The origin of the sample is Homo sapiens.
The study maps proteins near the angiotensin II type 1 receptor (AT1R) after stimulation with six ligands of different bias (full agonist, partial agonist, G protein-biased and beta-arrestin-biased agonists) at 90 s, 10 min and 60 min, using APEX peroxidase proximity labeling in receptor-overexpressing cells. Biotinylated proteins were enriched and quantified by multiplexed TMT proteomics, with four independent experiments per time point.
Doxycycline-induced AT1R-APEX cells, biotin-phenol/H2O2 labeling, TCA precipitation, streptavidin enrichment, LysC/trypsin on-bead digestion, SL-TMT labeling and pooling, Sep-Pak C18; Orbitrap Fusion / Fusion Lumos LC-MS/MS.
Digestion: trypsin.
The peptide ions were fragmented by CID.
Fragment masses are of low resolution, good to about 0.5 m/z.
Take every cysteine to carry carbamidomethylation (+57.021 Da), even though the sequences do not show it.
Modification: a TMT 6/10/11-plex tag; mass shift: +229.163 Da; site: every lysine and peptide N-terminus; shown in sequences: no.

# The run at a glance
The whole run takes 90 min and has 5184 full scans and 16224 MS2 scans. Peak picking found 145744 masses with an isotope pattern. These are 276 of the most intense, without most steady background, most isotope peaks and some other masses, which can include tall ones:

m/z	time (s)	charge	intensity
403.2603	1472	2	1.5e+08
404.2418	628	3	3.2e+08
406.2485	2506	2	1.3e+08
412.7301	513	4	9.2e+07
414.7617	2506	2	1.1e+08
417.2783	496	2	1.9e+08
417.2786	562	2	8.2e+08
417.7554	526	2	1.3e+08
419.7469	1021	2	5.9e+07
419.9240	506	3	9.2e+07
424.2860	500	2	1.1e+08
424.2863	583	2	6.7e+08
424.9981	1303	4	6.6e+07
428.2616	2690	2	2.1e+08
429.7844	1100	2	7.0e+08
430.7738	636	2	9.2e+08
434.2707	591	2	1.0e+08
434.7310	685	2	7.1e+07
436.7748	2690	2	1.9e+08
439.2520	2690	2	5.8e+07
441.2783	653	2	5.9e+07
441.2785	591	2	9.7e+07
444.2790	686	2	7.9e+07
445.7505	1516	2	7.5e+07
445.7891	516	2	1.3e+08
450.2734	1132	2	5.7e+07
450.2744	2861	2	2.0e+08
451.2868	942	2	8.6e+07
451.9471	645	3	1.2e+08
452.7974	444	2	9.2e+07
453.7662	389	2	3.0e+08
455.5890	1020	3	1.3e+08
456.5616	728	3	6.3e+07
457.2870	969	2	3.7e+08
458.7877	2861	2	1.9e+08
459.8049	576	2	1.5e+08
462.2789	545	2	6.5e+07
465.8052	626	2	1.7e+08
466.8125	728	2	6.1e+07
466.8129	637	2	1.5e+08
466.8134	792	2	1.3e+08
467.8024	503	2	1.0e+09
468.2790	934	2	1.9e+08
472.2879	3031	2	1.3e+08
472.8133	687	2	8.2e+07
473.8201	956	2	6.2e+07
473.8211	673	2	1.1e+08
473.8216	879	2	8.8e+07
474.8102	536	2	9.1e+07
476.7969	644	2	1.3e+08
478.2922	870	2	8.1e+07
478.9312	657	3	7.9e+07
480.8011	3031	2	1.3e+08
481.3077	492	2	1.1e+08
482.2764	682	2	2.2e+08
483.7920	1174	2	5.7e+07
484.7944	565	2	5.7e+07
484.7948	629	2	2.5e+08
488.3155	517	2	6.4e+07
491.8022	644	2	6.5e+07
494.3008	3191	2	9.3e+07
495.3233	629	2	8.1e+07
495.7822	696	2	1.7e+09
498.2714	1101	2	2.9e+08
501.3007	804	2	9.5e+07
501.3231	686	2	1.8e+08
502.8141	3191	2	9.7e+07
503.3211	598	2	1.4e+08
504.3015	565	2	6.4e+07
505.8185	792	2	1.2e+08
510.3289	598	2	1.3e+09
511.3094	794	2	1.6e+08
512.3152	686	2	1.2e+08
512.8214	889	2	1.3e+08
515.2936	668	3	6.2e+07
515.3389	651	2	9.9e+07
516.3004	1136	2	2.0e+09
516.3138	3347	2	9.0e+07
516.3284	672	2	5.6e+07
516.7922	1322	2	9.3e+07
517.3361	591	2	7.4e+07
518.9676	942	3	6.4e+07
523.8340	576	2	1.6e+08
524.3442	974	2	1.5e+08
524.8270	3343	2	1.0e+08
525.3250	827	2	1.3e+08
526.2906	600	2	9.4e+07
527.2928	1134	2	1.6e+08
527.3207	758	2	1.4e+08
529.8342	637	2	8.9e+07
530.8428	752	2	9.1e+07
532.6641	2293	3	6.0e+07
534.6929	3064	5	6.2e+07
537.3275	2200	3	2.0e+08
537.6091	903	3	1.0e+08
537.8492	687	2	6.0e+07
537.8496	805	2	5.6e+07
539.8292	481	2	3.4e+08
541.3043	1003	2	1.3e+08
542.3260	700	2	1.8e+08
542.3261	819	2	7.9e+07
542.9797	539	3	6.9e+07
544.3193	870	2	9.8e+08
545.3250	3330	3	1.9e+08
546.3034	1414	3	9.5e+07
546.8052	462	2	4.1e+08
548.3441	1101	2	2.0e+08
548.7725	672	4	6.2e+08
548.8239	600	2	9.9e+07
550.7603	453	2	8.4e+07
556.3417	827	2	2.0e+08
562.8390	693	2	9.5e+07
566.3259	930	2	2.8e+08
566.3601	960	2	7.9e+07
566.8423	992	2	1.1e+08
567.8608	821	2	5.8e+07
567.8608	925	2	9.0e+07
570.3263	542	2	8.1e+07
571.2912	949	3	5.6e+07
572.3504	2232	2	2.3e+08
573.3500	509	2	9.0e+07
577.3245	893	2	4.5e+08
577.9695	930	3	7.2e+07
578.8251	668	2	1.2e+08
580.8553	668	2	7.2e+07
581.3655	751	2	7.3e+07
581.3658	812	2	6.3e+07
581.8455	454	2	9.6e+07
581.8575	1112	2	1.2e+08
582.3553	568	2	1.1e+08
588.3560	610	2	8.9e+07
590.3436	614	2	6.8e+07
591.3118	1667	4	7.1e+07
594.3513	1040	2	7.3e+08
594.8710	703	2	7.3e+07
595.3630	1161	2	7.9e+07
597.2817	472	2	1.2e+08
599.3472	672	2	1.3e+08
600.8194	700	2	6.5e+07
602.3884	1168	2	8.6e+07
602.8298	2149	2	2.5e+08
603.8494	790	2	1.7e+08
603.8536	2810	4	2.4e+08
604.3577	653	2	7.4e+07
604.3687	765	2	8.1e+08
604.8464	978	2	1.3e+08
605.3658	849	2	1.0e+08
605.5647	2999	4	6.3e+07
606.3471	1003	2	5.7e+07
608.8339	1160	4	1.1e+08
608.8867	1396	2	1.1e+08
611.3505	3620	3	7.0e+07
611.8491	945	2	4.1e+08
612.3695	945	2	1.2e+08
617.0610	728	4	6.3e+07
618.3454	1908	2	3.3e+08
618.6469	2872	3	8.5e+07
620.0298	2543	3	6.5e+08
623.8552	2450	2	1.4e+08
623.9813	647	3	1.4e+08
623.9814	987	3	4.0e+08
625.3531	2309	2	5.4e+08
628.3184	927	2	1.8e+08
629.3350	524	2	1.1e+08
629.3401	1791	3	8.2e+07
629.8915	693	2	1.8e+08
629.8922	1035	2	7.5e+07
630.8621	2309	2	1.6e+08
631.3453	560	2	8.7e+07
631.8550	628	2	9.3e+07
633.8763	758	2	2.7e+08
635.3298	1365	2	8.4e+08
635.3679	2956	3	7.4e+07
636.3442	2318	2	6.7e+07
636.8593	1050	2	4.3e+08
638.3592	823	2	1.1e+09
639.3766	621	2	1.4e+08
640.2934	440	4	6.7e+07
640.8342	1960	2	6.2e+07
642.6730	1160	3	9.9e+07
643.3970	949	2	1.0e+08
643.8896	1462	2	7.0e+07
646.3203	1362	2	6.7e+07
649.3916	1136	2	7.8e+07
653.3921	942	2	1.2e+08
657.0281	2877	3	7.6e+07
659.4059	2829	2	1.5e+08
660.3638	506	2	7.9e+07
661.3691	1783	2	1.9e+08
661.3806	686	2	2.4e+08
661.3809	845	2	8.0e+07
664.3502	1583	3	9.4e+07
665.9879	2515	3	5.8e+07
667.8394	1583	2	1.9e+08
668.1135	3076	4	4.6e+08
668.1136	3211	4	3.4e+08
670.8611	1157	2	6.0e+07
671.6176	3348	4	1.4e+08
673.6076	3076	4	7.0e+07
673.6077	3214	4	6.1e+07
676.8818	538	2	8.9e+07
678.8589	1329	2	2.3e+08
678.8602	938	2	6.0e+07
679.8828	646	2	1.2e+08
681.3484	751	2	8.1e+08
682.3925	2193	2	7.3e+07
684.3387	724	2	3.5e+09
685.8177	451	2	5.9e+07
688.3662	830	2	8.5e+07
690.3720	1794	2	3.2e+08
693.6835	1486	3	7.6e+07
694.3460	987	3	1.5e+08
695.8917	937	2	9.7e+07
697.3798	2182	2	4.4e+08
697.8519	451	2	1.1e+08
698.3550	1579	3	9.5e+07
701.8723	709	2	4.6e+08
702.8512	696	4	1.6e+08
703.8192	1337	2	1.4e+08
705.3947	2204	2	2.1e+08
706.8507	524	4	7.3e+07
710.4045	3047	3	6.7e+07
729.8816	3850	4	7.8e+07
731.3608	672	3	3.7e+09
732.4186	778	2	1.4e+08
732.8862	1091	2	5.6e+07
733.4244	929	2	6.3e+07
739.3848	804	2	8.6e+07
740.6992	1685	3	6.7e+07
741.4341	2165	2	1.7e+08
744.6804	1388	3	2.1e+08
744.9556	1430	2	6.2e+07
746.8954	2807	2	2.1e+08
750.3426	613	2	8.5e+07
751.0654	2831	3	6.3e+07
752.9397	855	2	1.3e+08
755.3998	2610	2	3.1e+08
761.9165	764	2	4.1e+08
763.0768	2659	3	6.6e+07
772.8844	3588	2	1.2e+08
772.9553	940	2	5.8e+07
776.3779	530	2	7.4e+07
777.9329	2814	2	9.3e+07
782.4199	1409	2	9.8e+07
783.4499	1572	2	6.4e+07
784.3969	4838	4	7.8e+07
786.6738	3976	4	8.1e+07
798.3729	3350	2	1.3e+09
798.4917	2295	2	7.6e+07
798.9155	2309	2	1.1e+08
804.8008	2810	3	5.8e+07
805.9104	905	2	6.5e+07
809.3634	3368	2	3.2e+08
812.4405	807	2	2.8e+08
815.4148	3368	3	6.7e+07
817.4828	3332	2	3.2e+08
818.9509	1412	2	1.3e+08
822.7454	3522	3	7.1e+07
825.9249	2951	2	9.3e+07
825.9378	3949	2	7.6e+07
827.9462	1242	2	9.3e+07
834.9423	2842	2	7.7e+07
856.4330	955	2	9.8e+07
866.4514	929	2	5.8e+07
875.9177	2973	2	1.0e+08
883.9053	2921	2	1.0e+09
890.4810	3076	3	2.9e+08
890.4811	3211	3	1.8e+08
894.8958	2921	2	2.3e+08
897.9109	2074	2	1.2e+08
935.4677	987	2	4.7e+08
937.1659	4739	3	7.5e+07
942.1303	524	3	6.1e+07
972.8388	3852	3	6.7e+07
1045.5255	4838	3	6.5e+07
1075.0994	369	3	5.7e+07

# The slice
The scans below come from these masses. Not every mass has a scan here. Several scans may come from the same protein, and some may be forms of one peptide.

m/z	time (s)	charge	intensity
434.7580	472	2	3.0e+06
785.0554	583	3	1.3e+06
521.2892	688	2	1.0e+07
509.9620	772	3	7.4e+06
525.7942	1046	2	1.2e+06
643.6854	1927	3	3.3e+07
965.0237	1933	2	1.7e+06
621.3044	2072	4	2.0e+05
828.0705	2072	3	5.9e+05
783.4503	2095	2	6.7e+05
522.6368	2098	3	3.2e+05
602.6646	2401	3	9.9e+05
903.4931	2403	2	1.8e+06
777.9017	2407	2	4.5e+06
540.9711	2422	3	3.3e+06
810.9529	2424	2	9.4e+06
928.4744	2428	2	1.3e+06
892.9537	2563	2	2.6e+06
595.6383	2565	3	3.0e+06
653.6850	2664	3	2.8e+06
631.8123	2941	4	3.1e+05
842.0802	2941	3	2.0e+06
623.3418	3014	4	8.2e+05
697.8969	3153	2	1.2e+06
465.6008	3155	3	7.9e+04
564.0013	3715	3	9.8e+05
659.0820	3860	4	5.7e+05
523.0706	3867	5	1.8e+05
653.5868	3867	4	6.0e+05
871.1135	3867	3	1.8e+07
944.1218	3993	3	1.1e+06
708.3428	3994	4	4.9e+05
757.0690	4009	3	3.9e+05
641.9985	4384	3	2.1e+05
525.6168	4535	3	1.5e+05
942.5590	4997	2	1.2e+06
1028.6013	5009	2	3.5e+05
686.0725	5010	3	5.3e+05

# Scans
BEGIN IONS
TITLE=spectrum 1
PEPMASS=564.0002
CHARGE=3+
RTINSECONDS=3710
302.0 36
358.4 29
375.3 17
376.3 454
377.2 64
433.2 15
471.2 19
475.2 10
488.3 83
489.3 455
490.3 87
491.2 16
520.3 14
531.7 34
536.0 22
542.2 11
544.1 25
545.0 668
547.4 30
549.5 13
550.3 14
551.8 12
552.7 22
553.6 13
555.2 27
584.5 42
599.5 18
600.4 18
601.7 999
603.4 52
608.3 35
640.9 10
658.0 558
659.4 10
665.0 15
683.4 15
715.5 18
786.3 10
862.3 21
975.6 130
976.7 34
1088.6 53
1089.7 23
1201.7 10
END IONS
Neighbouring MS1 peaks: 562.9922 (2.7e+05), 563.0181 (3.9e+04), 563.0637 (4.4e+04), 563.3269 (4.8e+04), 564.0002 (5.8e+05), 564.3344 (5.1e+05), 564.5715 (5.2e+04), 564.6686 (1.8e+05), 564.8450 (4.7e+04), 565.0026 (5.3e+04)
Rank 1: ICDDELILIK (fairly confident, 90%) or MLEEEILNLK (doubtful, 5%)
More than one peptide fits the precursor and some of the fragments.
What each peak is, taking the likeliest candidate:
y3++: 302.0
y1: 376.3
y1 iso1: 377.2
b6++: 488.3
y2: 489.3
y2 iso1: 490.3
b7-H2O++: 536.0
b7++: 545.0
y3-H2O: 584.5
b8++: 601.7
b9++: 658.0
b5: 862.3
b6: 975.6
b6 iso1: 976.7
b7: 1088.6
b7 iso1: 1089.7

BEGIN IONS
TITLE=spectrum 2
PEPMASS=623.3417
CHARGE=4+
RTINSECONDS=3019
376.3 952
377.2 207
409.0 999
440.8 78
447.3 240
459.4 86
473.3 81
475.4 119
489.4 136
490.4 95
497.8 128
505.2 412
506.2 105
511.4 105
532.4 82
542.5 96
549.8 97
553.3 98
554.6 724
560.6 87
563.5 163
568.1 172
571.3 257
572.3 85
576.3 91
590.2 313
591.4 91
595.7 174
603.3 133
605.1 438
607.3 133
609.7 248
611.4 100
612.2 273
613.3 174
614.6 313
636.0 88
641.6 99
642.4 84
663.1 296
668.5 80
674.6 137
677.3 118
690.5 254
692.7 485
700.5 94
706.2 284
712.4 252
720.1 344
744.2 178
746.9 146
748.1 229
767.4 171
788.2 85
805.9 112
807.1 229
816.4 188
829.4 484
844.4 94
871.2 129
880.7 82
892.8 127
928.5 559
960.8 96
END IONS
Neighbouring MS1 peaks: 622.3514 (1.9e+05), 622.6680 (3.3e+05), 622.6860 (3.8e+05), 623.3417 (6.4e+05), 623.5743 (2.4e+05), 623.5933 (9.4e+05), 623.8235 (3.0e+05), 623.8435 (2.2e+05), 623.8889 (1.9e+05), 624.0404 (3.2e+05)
Rank 1: QNVPVINITYDSTPEDVK (confident, 99%)
What each peak is:
y1: 376.3
y1 iso1: 377.2
y5++: 409.0
b6++: 440.8
y2: 475.4
b3-H2O: 553.3
b3: 571.3
b3 iso1: 572.3
y3: 590.2
b9++: 605.1
y10++: 692.7
b5: 767.4
y12++: 805.9
y5: 816.4

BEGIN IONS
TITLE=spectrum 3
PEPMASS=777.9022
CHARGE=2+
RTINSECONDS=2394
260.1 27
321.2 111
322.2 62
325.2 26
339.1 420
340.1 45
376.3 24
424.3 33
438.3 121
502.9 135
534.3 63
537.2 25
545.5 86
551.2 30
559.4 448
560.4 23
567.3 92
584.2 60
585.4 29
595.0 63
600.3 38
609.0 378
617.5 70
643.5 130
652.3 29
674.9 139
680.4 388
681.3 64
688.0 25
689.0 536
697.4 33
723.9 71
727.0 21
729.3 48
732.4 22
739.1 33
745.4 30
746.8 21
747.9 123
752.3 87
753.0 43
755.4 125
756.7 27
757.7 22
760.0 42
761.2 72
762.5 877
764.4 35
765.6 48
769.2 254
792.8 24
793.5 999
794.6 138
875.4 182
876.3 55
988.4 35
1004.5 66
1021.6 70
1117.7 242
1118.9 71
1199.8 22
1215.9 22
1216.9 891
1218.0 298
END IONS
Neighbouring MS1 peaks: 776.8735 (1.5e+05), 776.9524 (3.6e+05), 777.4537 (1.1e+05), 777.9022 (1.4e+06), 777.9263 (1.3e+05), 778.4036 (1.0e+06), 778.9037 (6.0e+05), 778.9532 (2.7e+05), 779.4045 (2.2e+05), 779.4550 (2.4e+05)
Rank 1: AHEILPNLVCC (confident, 99%)
What each peak is:
y2-H2O: 321.2
y2: 339.1
y3 or b2: 438.3
b7++: 502.9
y4: 551.2
b8++: 559.4
b3: 567.3
b9++: 609.0
b4: 680.4
b4 iso1: 681.3
b10++: 689.0
y6-NH3: 745.4
y6: 762.5
precursor-H2O++: 769.2
b5: 793.5
b5 iso1: 794.6
y7: 875.4
y7 iso1: 876.3
y8: 988.4
b7: 1004.5
b8 or y9: 1117.7
b9-NH3: 1199.8
b9: 1216.9
b9 iso1: 1218.0

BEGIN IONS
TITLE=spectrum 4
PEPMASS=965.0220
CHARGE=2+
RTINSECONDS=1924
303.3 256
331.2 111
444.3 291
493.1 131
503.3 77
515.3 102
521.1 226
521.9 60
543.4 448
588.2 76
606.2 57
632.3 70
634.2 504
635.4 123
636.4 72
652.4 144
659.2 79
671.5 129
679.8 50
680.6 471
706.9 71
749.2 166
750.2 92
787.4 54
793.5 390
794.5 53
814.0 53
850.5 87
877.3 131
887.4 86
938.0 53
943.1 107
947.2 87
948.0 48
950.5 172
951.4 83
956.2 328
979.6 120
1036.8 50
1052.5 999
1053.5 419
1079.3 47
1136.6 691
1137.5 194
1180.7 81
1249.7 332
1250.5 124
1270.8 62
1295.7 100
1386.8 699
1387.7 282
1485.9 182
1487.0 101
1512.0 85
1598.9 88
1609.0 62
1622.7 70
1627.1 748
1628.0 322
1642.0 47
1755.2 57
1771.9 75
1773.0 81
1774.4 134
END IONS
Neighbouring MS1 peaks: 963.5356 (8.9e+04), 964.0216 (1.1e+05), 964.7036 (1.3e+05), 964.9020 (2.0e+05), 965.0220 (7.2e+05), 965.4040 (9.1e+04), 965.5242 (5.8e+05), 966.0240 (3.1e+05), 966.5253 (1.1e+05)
Rank 1: TLVHLGEYQAAVDGAR (confident, 99%)
What each peak is:
y3 or a1: 303.3
b1: 331.2
b2: 444.3
a3: 515.3
b3: 543.4
y6: 588.2
a4: 652.4
y7: 659.2
b10++: 671.5
b4: 680.6
b11++: 706.9
y8: 787.4
b5: 793.5
b5 iso1: 794.5
b13++: 814.0
b6: 850.5
y9: 950.5
y9 iso1: 951.4
precursor-H2O++: 956.2
b7: 979.6
y11: 1136.6
y11 iso1: 1137.5
y12: 1249.7
y12 iso1: 1250.5
b9: 1270.8
y13: 1386.8
y13 iso1: 1387.7
y14: 1485.9
y14 iso1: 1487.0
b12: 1512.0
y15: 1598.9
b13-H2O: 1609.0
b13: 1627.1
b13 iso1: 1628.0
b15: 1755.2

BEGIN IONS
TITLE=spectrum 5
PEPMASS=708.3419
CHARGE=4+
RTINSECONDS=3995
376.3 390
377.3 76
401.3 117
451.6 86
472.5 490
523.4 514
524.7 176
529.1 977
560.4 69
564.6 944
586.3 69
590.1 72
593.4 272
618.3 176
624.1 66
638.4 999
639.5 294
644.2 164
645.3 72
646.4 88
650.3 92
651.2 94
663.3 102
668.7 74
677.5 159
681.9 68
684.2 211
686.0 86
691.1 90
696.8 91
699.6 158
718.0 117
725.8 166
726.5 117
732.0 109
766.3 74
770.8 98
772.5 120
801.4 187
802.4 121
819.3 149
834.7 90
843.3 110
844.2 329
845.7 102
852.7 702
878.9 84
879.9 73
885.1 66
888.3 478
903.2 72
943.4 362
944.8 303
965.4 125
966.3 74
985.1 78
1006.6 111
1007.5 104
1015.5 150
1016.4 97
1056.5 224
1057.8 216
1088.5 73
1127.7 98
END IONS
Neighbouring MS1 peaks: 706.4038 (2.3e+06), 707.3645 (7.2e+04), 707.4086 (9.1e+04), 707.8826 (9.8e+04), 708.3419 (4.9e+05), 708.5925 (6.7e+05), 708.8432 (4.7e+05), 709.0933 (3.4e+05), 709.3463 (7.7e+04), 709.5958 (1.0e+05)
Rank 1: WMAPEVIACDENPDATYDFK (confident, 99%)
What each peak is:
y1: 376.3
y1 iso1: 377.3
y4++: 401.3
b6++: 472.5
y2: 523.4
y8++: 593.4
b3: 618.3
y3: 638.4
y3 iso1: 639.5
b11++: 766.3
y11++: 772.5
y4: 801.4
y4 iso1: 802.4
y12++: 852.7
y13++: 888.3
b6: 943.4
y14++: 944.8
b15++: 965.4
y15-H2O++: 985.1
b16-H2O++: 1006.6
b16++: 1015.5
b7: 1056.5
y7: 1088.5
b8: 1127.7

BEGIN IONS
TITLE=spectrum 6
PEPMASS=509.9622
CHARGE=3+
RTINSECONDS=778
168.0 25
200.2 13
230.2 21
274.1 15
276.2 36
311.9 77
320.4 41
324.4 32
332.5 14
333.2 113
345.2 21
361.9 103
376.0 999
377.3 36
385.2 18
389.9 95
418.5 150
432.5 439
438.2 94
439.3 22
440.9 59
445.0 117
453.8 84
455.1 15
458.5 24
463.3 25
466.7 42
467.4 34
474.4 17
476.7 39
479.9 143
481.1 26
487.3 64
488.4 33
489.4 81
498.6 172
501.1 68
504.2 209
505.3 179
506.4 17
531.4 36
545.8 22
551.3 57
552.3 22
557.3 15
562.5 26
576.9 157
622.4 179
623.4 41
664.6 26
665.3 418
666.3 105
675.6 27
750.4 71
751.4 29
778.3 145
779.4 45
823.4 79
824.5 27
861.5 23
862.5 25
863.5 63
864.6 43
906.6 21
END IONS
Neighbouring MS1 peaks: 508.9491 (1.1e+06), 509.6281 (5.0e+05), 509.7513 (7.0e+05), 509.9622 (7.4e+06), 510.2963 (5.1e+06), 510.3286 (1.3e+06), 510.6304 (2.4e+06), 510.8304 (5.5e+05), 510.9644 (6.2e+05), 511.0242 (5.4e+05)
Rank 1: AHIAQLCEK (confident, 99%)
What each peak is:
y3++: 333.2
b5++: 376.0
y4++: 389.9
b6++: 432.5
b2: 438.2
b2 iso1: 439.3
y5++: 453.8
y2-H2O: 487.3
y6++: 489.4
precursor-H2O+++: 504.2
y2: 505.3
y2 iso1: 506.4
y7++: 545.8
b3: 551.3
b3 iso1: 552.3
b8++: 576.9
b4: 622.4
b4 iso1: 623.4
y3: 665.3
y3 iso1: 666.3
b5: 750.4
b5 iso1: 751.4
y4: 778.3
y4 iso1: 779.4
b6: 863.5
b6 iso1: 864.6
y5: 906.6

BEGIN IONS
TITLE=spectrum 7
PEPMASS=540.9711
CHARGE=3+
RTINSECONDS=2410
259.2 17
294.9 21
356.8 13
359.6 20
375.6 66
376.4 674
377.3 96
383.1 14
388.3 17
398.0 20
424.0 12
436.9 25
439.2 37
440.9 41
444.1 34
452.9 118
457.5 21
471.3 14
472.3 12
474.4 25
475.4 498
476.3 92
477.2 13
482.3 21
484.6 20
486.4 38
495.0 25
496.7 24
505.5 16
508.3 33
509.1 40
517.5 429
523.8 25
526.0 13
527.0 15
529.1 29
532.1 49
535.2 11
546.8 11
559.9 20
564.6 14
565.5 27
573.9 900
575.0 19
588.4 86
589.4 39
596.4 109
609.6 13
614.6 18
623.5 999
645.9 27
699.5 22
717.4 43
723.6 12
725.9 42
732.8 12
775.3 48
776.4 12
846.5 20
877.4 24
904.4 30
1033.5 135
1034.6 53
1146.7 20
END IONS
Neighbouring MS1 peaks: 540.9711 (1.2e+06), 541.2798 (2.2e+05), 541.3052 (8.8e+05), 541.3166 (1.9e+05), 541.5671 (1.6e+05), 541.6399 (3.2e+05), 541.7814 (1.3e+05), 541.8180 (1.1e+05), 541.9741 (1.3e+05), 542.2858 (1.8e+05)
Rank 1: TSGNWEELVK (confident, 99%)
What each peak is:
y3++: 294.9
y1: 376.4
y1 iso1: 377.3
b6++: 452.9
y2: 475.4
y2 iso1: 476.3
b7++: 517.5
y7++ or b8++: 573.9
y3: 588.4
b9++: 623.5
y9++: 645.9
y4-H2O: 699.5
y4: 717.4
b5: 775.3
b5 iso1: 776.4
b6: 904.4
b7: 1033.5
b7 iso1: 1034.6

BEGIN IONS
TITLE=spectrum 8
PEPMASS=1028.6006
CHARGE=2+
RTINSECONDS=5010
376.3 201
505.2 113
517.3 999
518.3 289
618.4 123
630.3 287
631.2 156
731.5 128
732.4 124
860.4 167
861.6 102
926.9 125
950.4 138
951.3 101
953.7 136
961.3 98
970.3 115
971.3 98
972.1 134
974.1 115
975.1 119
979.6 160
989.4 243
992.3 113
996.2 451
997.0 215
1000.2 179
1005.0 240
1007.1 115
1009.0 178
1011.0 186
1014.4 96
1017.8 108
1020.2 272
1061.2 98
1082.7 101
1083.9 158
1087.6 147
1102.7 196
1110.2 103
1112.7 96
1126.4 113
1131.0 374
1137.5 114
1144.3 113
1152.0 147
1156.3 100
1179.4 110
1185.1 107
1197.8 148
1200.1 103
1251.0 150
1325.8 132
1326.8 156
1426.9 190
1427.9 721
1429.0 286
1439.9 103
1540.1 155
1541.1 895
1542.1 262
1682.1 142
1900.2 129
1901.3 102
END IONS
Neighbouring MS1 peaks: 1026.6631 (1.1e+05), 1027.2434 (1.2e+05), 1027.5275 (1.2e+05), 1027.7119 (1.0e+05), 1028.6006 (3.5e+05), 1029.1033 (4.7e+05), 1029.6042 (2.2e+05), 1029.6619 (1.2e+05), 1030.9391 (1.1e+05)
Rank 1: TADLPNELIELLEK (confident, 99%)
What each peak is:
y1: 376.3
y2: 505.2
b3: 517.3
b3 iso1: 518.3
y3: 618.4
b4: 630.3
b4 iso1: 631.2
y4: 731.5
y5: 860.4
y5 iso1: 861.6
b7: 970.3
y8-H2O: 1197.8
b10: 1325.8
y10: 1426.9
y11: 1540.1

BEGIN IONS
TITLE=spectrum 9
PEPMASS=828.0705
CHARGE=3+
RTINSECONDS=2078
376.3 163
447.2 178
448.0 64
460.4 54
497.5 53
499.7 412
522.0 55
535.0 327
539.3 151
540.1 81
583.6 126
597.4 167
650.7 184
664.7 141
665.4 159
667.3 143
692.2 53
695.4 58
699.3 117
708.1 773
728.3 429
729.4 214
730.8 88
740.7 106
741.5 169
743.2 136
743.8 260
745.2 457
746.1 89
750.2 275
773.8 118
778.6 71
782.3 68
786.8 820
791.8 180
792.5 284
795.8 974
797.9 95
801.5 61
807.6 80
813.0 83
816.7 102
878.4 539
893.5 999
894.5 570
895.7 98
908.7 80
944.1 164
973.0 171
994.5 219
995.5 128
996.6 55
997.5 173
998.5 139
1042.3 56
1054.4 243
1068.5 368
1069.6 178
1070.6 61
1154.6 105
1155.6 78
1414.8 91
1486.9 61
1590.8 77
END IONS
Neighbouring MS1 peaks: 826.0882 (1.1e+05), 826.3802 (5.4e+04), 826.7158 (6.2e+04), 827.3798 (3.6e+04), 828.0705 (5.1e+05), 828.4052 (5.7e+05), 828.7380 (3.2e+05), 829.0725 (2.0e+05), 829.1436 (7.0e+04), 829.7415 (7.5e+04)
Rank 1: MVHMPGDAPYCTPEQYK (confident, 99%)
What each peak is:
y1: 376.3
y5++: 447.2
b2: 460.4
b7++: 499.7
b8++: 535.0
y2: 539.3
b9++: 583.6
b3: 597.4
b10++: 664.7
y3: 667.3
y9-NH3++ or y9-H2O++: 699.3
y9++ or y16+++: 708.1
b4: 728.3
b4 iso1: 729.4
y10++: 743.8
b11++: 745.2
y4-H2O: 778.6
b12++: 795.8
y5: 893.5
y5 iso1: 894.5
b14++: 908.7
y6: 994.5
y6 iso1: 995.5
b7: 997.5
b7 iso1: 998.5
b16++: 1054.4
b8: 1068.5
b8 iso1: 1069.6
y7: 1154.6
y7 iso1: 1155.6
y9: 1414.8

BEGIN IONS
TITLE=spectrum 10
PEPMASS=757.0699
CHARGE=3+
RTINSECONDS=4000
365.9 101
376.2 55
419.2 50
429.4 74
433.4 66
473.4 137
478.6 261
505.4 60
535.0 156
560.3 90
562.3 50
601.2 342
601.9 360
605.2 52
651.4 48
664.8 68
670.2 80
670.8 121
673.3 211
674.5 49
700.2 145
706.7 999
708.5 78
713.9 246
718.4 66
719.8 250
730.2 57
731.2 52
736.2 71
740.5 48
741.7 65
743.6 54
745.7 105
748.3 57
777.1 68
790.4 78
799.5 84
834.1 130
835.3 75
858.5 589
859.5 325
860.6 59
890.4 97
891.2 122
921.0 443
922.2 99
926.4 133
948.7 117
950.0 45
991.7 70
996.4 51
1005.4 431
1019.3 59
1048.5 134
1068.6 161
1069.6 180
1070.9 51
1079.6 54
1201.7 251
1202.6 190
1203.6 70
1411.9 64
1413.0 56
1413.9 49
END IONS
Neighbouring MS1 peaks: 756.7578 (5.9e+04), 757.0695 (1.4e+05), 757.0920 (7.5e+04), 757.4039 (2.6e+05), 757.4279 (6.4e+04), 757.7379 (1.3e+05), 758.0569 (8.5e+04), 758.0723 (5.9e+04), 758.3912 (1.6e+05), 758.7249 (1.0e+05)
Rank 1: AMAGLGQPLPQEELDAMIR (fairly confident, 90%)
What each peak is:
b6++: 365.9
y3: 419.2
y4-NH3: 473.4
b9++: 535.0
b4: 560.3
y10++: 601.2
y5: 605.2
b5: 673.3
b5 iso1: 674.5
y6-H2O: 700.2
y12++: 706.7
y6: 718.4
b6: 730.2
b7: 858.5
b7 iso1: 859.5
b15++: 890.4
b16++: 926.4
b17++: 991.7
b18++: 1048.5
b9: 1068.6
y10: 1201.7
y10 iso1: 1202.6

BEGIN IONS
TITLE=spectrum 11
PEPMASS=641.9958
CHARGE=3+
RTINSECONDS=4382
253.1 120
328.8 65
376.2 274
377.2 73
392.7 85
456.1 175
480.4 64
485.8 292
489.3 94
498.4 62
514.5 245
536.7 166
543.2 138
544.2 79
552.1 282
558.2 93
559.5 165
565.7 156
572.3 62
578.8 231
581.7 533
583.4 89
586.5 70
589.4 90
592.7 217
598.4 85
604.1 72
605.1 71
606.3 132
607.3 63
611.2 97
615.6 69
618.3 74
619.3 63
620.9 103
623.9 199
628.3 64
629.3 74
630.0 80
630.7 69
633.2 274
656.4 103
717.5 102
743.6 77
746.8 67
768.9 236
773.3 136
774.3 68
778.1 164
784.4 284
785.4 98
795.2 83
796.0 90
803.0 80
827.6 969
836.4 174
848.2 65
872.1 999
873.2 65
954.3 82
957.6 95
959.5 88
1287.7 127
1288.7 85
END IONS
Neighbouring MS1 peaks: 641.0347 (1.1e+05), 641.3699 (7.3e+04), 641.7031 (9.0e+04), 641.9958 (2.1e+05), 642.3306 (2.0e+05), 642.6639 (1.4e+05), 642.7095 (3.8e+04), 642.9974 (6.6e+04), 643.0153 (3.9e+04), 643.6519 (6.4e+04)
Rank 1: DVVLQWGEMPTSVAY (fairly confident, 90%)
What each peak is:
y2: 253.1
b7++: 514.5
b3: 543.2
b8++: 578.8
b4: 656.4
b11++: 743.6
b12-H2O++: 778.1
b5: 784.4
b5 iso1: 785.4
b13-H2O++: 827.6
b13++: 836.4
b14++: 872.1
y9: 954.3
b9: 1287.7
b9 iso1: 1288.7

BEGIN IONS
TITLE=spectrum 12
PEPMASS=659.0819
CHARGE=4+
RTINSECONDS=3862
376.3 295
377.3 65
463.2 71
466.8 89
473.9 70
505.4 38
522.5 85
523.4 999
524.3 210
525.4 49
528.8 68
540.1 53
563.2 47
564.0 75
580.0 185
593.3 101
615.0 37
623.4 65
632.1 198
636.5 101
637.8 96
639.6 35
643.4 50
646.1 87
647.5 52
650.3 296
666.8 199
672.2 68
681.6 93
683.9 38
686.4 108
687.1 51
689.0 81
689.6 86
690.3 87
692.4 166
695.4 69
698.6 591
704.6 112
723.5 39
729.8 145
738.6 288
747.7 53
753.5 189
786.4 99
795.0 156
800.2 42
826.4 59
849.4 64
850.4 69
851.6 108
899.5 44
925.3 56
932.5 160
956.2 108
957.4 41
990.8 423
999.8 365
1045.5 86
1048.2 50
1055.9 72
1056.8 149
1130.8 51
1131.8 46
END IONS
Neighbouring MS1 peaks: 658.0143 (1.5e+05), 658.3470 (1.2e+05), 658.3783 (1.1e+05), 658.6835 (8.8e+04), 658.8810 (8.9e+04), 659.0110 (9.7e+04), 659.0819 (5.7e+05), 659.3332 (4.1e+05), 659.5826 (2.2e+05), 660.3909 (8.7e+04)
Rank 1: GQCDLELINVCNENSLFK with a sodium ion in place of a proton (+21.982 Da) (unlocalised) (fairly confident, 90%)
What each peak is:
y1: 376.3
y1 iso1: 377.3
y2-H2O: 505.4
y2: 523.4
y2 iso1: 524.3
y8++: 632.1
y3: 636.5
y9++: 681.6
b10++: 686.4
b4: 690.3
y4: 723.5
y10++: 738.6
y11++: 795.0
y12++: 851.6
b6: 932.5
b14++: 956.2
b15-H2O++: 990.8
b15++: 999.8
b7: 1045.5

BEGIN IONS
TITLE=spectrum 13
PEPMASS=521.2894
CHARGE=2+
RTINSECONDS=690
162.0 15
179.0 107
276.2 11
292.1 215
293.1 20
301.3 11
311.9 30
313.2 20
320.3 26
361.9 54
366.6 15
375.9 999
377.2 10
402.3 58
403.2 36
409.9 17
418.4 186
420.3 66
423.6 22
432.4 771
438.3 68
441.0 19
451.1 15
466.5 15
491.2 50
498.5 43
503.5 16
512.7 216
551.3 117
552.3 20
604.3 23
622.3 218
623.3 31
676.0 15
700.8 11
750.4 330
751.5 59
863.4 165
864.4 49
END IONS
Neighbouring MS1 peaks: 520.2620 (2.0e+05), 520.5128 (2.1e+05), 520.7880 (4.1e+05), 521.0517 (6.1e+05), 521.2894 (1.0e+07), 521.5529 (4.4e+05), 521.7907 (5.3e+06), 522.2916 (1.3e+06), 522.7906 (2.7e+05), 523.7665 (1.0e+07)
Compared with scan 6, this peptide measures about 486.30 Da lighter. Recurring here: scan 6's b2, b3, b4, b5, b5++, b6 and b6++. Shifted by that mass: that scan's y3 to 179.0 (y1 here), y4 to 292.1 (y2 here).
Rank 1: AHIAQLC (confident, 99%)
What each peak is:
y1: 179.0
y2: 292.1
b4++: 311.9
b5++: 375.9
y3-H2O: 402.3
b6++: 432.4
b2: 438.3
y4: 491.2
b3: 551.3
b3 iso1: 552.3
b4: 622.3
b4 iso1: 623.3
b5: 750.4
b5 iso1: 751.5
b6: 863.4
b6 iso1: 864.4

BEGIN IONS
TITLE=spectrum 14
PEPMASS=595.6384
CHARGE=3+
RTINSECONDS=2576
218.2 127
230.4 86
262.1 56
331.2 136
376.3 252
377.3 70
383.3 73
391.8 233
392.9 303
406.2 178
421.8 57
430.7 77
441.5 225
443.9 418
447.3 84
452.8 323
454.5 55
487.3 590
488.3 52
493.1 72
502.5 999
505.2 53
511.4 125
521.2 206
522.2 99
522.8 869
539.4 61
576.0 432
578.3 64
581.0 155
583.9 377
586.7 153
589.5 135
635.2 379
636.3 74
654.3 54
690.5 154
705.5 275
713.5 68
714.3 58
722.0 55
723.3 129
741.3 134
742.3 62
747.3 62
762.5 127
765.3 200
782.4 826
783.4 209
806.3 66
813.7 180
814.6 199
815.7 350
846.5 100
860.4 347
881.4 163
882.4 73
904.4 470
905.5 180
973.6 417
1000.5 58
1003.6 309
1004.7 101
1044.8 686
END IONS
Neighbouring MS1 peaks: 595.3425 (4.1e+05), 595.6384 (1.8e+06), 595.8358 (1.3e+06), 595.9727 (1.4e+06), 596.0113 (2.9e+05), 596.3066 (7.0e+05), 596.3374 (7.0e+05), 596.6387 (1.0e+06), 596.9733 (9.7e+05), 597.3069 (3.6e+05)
Rank 1: PVLDSYVFNDGSSR (confident, 99%)
What each peak is:
y2: 262.1
y3-H2O: 331.2
y7++: 391.8
y4: 406.2
y8++: 441.5
b7++: 502.5
a3: 511.4
y5: 521.2
y9++: 522.8
b3: 539.4
b8++: 576.0
y6: 635.2
b4: 654.3
b10++: 690.5
a5: 713.5
b5: 741.3
b5 iso1: 742.3
b12++: 762.5
y7-NH3: 765.3
y7: 782.4
y7 iso1: 783.4
y8: 881.4
y8 iso1: 882.4
b6: 904.4
b6 iso1: 905.5
b7: 1003.6
b7 iso1: 1004.7

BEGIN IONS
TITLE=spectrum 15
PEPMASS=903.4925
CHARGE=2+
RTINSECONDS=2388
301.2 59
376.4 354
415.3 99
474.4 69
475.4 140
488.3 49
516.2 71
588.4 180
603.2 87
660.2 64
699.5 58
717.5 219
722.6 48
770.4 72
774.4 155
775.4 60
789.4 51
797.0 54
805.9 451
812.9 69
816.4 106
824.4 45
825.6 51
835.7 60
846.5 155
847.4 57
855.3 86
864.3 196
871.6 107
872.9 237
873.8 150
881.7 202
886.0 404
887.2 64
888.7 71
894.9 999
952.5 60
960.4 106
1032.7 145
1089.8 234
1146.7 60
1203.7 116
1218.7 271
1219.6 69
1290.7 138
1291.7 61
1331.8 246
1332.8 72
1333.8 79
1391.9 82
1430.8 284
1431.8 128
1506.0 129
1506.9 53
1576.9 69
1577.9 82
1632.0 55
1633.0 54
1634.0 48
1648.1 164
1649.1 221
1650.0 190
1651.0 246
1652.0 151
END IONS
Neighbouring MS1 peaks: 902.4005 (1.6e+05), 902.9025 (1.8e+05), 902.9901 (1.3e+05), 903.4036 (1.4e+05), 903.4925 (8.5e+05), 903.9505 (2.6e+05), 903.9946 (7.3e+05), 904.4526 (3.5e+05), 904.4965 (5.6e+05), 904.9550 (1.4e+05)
Against scan 7, the neutral mass is about 185.08 Da heavier. The peaks in common include that scan's y1, y2, y3 and y4. Moved by the same mass: scan 7's b5 to 960.4 (b7 here), b6 to 1089.8 (b8 here), b7 to 1218.7 (b9 here).
Rank 1: ANTSGNWEELVK (confident, 99%)
What each peak is:
b1: 301.2
y1: 376.4
b2: 415.3
y2: 475.4
a3: 488.3
b3: 516.2
y3: 588.4
b4: 603.2
y4-H2O: 699.5
y4: 717.5
b6: 774.4
b6 iso1: 775.4
y5: 846.5
y5 iso1: 847.4
precursor-H2O++: 894.9
b7: 960.4
y6: 1032.7
b8: 1089.8
y7: 1146.7
y8: 1203.7
b9: 1218.7
b9 iso1: 1219.6
y9: 1290.7
y9 iso1: 1291.7
b10: 1331.8
b10 iso1: 1332.8
y10: 1391.9
b11: 1430.8
b11 iso1: 1431.8
y11: 1506.0
y11 iso1: 1506.9

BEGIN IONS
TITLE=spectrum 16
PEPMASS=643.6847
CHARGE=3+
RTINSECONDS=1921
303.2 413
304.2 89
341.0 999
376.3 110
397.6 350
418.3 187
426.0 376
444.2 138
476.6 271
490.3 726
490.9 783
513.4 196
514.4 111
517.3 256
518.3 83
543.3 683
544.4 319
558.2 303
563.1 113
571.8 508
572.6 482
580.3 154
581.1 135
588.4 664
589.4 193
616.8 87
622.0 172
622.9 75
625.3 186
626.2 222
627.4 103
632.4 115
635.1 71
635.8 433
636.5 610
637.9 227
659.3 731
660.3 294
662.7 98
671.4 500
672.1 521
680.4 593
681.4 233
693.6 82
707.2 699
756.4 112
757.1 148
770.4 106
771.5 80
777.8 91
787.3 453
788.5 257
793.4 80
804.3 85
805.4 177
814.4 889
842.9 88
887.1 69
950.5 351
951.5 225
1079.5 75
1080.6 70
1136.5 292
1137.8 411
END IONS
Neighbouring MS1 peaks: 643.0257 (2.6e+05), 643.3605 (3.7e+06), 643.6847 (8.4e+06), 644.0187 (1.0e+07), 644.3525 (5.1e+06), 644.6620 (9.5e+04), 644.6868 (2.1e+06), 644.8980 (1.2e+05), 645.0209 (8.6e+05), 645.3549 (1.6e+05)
The same neutral mass as scan 4, in a different charge state and at about the same time. The peaks in common include that scan's b10++, b11++, b13++, y6, y7, y8, y9 and y11.
Rank 1: TLVHLGEYQAAVDGAR (confident, 99%)
What each peak is:
y3 or a1: 303.2
y4: 418.3
b6++: 426.0
b2: 444.2
b7++: 490.3
y5: 517.3
y5 iso1: 518.3
b3: 543.3
b3 iso1: 544.4
b8++: 571.8
y6: 588.4
y6 iso1: 589.4
y12++: 625.3
b9++: 635.8
precursor-H2O+++: 637.9
y7: 659.3
y7 iso1: 660.3
b10++: 671.4
b4: 680.4
b4 iso1: 681.4
b11++: 707.2
b12++: 756.4
y8-NH3: 770.4
y8: 787.3
y8 iso1: 788.5
b5: 793.4
b13-NH3++ or b13-H2O++: 805.4
b13++: 814.4
b14++: 842.9
y9: 950.5
y9 iso1: 951.5
y10: 1079.5
y11: 1136.5

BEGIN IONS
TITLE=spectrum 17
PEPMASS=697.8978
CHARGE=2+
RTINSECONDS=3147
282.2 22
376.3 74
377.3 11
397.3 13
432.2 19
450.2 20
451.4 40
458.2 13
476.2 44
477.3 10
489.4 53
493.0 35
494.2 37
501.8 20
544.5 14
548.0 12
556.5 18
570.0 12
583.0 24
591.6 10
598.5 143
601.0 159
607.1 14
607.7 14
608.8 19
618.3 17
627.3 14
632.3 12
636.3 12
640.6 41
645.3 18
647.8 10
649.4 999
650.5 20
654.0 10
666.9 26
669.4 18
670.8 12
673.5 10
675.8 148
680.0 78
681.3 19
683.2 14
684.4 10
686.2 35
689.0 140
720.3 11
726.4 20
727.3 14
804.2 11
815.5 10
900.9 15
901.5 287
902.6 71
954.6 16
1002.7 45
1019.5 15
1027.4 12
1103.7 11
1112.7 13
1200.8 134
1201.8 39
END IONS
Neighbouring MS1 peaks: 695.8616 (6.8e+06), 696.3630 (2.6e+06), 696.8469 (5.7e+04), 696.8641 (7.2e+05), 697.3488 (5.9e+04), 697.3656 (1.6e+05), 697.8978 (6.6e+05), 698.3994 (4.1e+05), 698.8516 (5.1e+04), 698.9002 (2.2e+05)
Rank 1: MAGVSACIK (fairly confident, 85%)
What each peak is:
y1: 376.3
y1 iso1: 377.3
y3: 649.4
y3 iso1: 650.5
precursor-H2O++: 689.0

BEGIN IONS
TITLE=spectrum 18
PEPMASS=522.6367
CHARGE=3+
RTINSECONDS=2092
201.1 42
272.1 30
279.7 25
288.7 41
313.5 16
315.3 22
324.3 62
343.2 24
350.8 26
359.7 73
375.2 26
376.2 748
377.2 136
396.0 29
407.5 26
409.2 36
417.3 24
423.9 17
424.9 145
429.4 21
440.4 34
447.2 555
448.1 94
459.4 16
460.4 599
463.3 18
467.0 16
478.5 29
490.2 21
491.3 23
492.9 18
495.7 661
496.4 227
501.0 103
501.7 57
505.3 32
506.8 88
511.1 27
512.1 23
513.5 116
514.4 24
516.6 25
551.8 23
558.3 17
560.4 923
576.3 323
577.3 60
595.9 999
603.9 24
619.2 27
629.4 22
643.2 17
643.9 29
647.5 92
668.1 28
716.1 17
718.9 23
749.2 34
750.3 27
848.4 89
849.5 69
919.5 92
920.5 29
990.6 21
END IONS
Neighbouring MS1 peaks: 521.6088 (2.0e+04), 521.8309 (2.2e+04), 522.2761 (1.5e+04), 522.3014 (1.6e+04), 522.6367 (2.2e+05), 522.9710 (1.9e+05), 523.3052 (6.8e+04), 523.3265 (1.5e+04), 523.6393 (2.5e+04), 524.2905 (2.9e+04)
Rank 1: LSDGFVAAEAK (confident, 99%)
What each peak is:
y3++: 288.7
b1: 343.2
y5++: 359.7
b5++: 375.2
y1: 376.2
y1 iso1: 377.2
y6++: 409.2
b6++: 424.9
y2: 447.2
y2 iso1: 448.1
b7++: 460.4
b8++: 495.7
b9++: 560.4
y3: 576.3
y3 iso1: 577.3
b10++: 595.9
y4-H2O: 629.4
y4: 647.5
b6: 848.4
b7: 919.5
b7 iso1: 920.5
b8: 990.6

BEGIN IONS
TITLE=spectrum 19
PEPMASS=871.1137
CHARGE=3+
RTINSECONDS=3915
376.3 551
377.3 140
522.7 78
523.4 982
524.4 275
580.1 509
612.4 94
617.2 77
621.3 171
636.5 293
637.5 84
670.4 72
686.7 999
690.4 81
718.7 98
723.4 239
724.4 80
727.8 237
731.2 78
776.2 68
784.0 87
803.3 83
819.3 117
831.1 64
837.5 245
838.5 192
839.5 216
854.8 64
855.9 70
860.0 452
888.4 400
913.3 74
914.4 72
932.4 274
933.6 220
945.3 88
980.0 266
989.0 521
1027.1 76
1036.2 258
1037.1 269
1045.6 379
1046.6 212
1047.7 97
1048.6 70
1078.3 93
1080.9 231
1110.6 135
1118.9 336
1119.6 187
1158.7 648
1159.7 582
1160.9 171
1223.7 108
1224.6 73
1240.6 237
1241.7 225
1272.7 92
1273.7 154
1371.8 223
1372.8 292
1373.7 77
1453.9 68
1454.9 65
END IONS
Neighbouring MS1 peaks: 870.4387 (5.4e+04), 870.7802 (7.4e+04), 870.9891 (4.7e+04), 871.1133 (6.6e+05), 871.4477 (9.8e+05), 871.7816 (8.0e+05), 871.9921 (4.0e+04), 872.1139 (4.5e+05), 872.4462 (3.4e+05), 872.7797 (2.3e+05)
Against scan 12, this peptide measures about 21.98 Da lighter. The peaks in common include that scan's b4, b6, b7, b10++, y1, y2, y3 and y4. Shifted by that mass, divided by the ion's charge: that scan's b14++ to 945.3, y9++ to 670.4, y10++ to 727.8, y11++ to 784.0.
Rank 1: GQCDLELINVCNENSLFK (confident, 99%)
What each peak is:
y1: 376.3
y1 iso1: 377.3
y2: 523.4
y2 iso1: 524.4
b8++: 580.1
y3: 636.5
y3 iso1: 637.5
y9++: 670.4
b10++: 686.7
b4: 690.4
y4: 723.4
y4 iso1: 724.4
y10++: 727.8
y11++: 784.0
b5: 803.3
y5: 837.5
b13++: 888.4
b6: 932.4
b14++: 945.3
b16-H2O++: 1036.2
b7: 1045.6
b7 iso1: 1046.6
b17++: 1118.9
b8: 1158.7
b8 iso1: 1159.7
y8-NH3: 1223.7
y8-NH3 iso1: 1224.6
y8: 1240.6
y8 iso1: 1241.7
b9: 1272.7
b10: 1371.8
y10: 1453.9
y10 iso1: 1454.9

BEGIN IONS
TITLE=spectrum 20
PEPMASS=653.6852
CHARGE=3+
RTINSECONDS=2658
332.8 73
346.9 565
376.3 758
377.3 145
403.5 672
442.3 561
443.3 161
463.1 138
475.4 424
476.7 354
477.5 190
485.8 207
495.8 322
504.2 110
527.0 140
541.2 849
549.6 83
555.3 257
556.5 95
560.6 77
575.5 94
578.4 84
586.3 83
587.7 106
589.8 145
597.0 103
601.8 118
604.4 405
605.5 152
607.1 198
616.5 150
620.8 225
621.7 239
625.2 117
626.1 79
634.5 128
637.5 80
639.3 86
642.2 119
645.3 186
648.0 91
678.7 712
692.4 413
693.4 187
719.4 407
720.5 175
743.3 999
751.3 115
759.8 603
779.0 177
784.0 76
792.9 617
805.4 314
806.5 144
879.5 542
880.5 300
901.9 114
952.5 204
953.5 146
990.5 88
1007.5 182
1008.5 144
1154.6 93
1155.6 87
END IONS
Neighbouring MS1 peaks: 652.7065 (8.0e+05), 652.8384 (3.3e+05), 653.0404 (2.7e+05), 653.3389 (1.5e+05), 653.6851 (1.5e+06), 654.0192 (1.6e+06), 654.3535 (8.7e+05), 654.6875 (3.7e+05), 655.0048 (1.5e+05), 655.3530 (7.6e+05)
Rank 1: PDLHLFQCDEVK (confident, 99%)
What each peak is:
b4++: 346.9
y1: 376.3
y1 iso1: 377.3
b5++: 403.5
b2: 442.3
b2 iso1: 443.3
y2: 475.4
b6++: 476.7
y6++: 504.2
b7++: 541.2
b3: 555.3
b3 iso1: 556.5
y3-H2O: 586.3
y3: 604.4
y3 iso1: 605.5
b8++: 620.8
y8++: 634.5
precursor-H2O+++: 648.0
b9++: 678.7
b4: 692.4
b4 iso1: 693.4
y4: 719.4
y4 iso1: 720.5
b10++: 743.3
y10++: 759.8
b11++: 792.9
b5: 805.4
b5 iso1: 806.5
y5: 879.5
y5 iso1: 880.5
b6: 952.5
b6 iso1: 953.5
y6-NH3: 990.5
y6: 1007.5
y6 iso1: 1008.5
y7: 1154.6

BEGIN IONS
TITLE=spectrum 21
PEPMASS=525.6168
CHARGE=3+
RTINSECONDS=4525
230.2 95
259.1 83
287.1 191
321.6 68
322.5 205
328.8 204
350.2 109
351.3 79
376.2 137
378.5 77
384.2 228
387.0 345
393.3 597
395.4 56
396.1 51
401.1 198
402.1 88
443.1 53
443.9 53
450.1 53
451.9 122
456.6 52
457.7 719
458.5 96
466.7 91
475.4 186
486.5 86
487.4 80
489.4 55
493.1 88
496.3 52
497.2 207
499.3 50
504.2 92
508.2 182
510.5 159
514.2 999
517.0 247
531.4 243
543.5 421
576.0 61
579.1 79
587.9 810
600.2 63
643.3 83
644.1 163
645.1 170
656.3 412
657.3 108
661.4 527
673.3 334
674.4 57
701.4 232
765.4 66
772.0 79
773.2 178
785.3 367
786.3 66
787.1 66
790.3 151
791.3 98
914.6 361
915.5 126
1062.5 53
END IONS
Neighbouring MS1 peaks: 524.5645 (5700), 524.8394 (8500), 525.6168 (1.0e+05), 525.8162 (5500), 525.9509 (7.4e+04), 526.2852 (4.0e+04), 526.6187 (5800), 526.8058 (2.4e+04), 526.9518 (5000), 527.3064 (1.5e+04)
Rank 1: LAELEEFINGPN (fairly confident, 90%)
What each peak is:
y2: 230.2
y3: 287.1
b5++: 393.3
y4: 401.1
b6++: 457.7
y5-H2O: 496.3
y5-NH3: 497.2
y5: 514.2
b7++: 531.4
b3: 543.5
b8++: 587.9
b9++: 645.1
b4: 656.3
b4 iso1: 657.3
y6: 661.4
b10++: 673.3
b5: 785.3
b5 iso1: 786.3
y7: 790.3
y7 iso1: 791.3
b6: 914.6
b6 iso1: 915.5

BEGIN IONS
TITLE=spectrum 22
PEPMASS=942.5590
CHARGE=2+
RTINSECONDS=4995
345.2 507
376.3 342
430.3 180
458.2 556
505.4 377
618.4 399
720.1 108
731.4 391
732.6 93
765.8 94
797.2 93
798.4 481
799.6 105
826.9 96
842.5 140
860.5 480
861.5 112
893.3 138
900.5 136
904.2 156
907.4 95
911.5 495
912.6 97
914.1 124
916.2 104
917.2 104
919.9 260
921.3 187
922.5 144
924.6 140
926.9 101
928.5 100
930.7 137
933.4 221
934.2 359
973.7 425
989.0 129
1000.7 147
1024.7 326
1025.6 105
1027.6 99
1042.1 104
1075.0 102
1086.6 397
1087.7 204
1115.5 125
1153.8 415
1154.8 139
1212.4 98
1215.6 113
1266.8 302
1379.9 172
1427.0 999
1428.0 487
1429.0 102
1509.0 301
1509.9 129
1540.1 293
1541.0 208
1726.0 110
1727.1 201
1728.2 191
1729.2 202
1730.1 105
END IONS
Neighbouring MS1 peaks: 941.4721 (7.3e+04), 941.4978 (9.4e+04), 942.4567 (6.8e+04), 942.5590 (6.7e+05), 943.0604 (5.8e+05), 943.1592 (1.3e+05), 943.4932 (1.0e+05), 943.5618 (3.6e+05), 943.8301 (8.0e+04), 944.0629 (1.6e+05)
Compared with scan 8, the neutral mass is about 172.08 Da lighter. Recurring here: scan 8's y1, y2, y3, y4, y5, y10 and y11. Shifted by that mass: that scan's b3 to 345.2 (b1 here), b4 to 458.2 (b2 here), b7 to 798.4 (b5 here), b10 to 1153.8 (b8 here).
Rank 1: DLPNELIELLEK (confident, 99%)
What each peak is:
b1: 345.2
y1: 376.3
a2: 430.3
b2: 458.2
y2: 505.4
y3: 618.4
y4: 731.4
y4 iso1: 732.6
b5: 798.4
b5 iso1: 799.6
y5-H2O: 842.5
y5: 860.5
y5 iso1: 861.5
b6: 911.5
b6 iso1: 912.6
y6: 973.7
b7: 1024.7
b7 iso1: 1025.6
y7: 1086.6
y7 iso1: 1087.7
b8: 1153.8
b8 iso1: 1154.8
y8: 1215.6
b9: 1266.8
b10: 1379.9
y10: 1427.0
y10 iso1: 1428.0
b11: 1509.0
b11 iso1: 1509.9
y11: 1540.1
y11 iso1: 1541.0

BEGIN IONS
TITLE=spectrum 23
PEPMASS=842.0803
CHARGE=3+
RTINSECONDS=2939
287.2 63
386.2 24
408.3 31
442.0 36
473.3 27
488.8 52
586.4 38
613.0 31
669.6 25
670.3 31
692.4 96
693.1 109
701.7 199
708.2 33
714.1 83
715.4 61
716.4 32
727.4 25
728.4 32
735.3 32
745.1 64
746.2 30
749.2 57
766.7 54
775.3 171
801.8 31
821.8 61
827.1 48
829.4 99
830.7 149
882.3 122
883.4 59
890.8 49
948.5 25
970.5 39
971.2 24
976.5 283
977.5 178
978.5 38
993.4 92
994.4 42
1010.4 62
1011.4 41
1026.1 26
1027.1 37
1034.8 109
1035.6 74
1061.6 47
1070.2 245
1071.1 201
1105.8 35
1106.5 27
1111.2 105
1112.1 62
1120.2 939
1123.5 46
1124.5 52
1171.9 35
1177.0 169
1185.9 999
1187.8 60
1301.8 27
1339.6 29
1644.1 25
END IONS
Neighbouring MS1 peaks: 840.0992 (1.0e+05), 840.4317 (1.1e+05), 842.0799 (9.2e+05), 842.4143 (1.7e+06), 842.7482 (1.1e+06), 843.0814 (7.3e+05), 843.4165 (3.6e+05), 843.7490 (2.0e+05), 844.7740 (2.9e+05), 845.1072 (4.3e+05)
Rank 1: NELENFPLNTIQHCQAVMH (confident, 99%)
What each peak is:
y2: 287.2
y3: 386.2
b2: 473.3
b3: 586.4
y10++: 613.0
y11++: 670.3
b10-H2O++: 692.4
b10++: 701.7
b4: 715.4
b4 iso1: 716.4
y6: 745.1
y6 iso1: 746.2
y13++: 775.3
b5: 829.4
y7: 882.3
y7 iso1: 883.4
b6: 976.5
b6 iso1: 977.5
y8-NH3: 993.4
y8-NH3 iso1: 994.4
y8: 1010.4
y8 iso1: 1011.4
b15++: 1034.8
b16++: 1070.2
y9-NH3: 1106.5
y9: 1123.5
b18-NH3++: 1177.0

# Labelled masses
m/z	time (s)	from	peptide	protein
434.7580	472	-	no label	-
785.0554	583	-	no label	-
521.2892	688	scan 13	AHIAQLC	CLTC (or a close relative)
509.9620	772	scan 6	AHIAQLCEK	CLTC (or a close relative)
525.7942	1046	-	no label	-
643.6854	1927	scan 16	TLVHLGEYQAAVDGAR	CLTC
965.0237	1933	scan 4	TLVHLGEYQAAVDGAR	CLTC
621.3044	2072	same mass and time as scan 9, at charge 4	MVHMPGDAPYCTPEQYK	ASIC1
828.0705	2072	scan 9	MVHMPGDAPYCTPEQYK	ASIC1
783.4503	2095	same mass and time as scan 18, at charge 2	LSDGFVAAEAK	RICTOR
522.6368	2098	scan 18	LSDGFVAAEAK	RICTOR
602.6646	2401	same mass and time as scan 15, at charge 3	ANTSGNWEELVK	CLTC
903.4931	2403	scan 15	ANTSGNWEELVK	CLTC
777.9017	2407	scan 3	AHEILPNLVCC	CCT8
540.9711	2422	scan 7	TSGNWEELVK	CLTC
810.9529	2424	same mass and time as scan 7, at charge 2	TSGNWEELVK	CLTC
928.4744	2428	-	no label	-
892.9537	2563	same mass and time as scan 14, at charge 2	PVLDSYVFNDGSSR	TSG101
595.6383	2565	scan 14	PVLDSYVFNDGSSR	TSG101
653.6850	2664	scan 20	PDLHLFQCDEVK	EPS8
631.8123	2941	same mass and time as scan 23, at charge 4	NELENFPLNTIQHCQAVMH	EPS8
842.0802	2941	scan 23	NELENFPLNTIQHCQAVMH	EPS8
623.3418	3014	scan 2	QNVPVINITYDSTPEDVK	EPS8
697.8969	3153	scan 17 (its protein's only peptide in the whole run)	MAGVSACIK	TSPAN8 (rests on one peptide)
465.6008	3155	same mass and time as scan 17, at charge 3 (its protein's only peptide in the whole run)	MAGVSACIK	TSPAN8 (rests on one peptide)
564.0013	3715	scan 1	ICDDELILIK	-
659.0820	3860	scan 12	GQCDLELINVCNENSLFK and a sodium ion in place of a proton (+21.982 Da), position not fixed by the fragments	CLTC
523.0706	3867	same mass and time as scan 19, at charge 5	GQCDLELINVCNENSLFK	CLTC
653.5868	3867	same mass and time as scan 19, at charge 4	GQCDLELINVCNENSLFK	CLTC
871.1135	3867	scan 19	GQCDLELINVCNENSLFK	CLTC
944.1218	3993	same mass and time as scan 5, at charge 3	WMAPEVIACDENPDATYDFK	TNIK
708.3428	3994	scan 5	WMAPEVIACDENPDATYDFK	TNIK
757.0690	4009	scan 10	AMAGLGQPLPQEELDAMIR	CALML5, a contaminant
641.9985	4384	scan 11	DVVLQWGEMPTSVAY	TNIK (or a close relative)
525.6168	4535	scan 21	LAELEEFINGPN	CLTC
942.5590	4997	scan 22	DLPNELIELLEK	CLTC (or a close relative)
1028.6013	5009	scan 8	TADLPNELIELLEK	CLTC (or a close relative)
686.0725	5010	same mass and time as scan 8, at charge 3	TADLPNELIELLEK	CLTC (or a close relative)

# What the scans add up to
- Scans 2, 20 and 23: 3 peptides of Epidermal growth factor receptor kinase substrate 8 (EPS8, Q12929). These scans cover residues 123-141, 161-172 and 714-731 of its 822 residues.
- Scans 4, 6, 7, 8, 12, 13, 15, 16, 19, 21 and 22: 9 peptides of Clathrin heavy chain 1 (CLTC, Q00610). These scans cover residues 611-619, 924-941, 997-1010, 1144-1155, 1183-1194 and 1230-1245 of its 1675 residues. 4 of the peptides could also come from a close relative.
- Scans 5 and 11: 2 peptides of TRAF2 and NCK-interacting protein kinase (TNIK, Q9UKE5). These scans cover residues 194-213 and 1274-1288 of its 1360 residues. 1 of the peptides could also come from a close relative.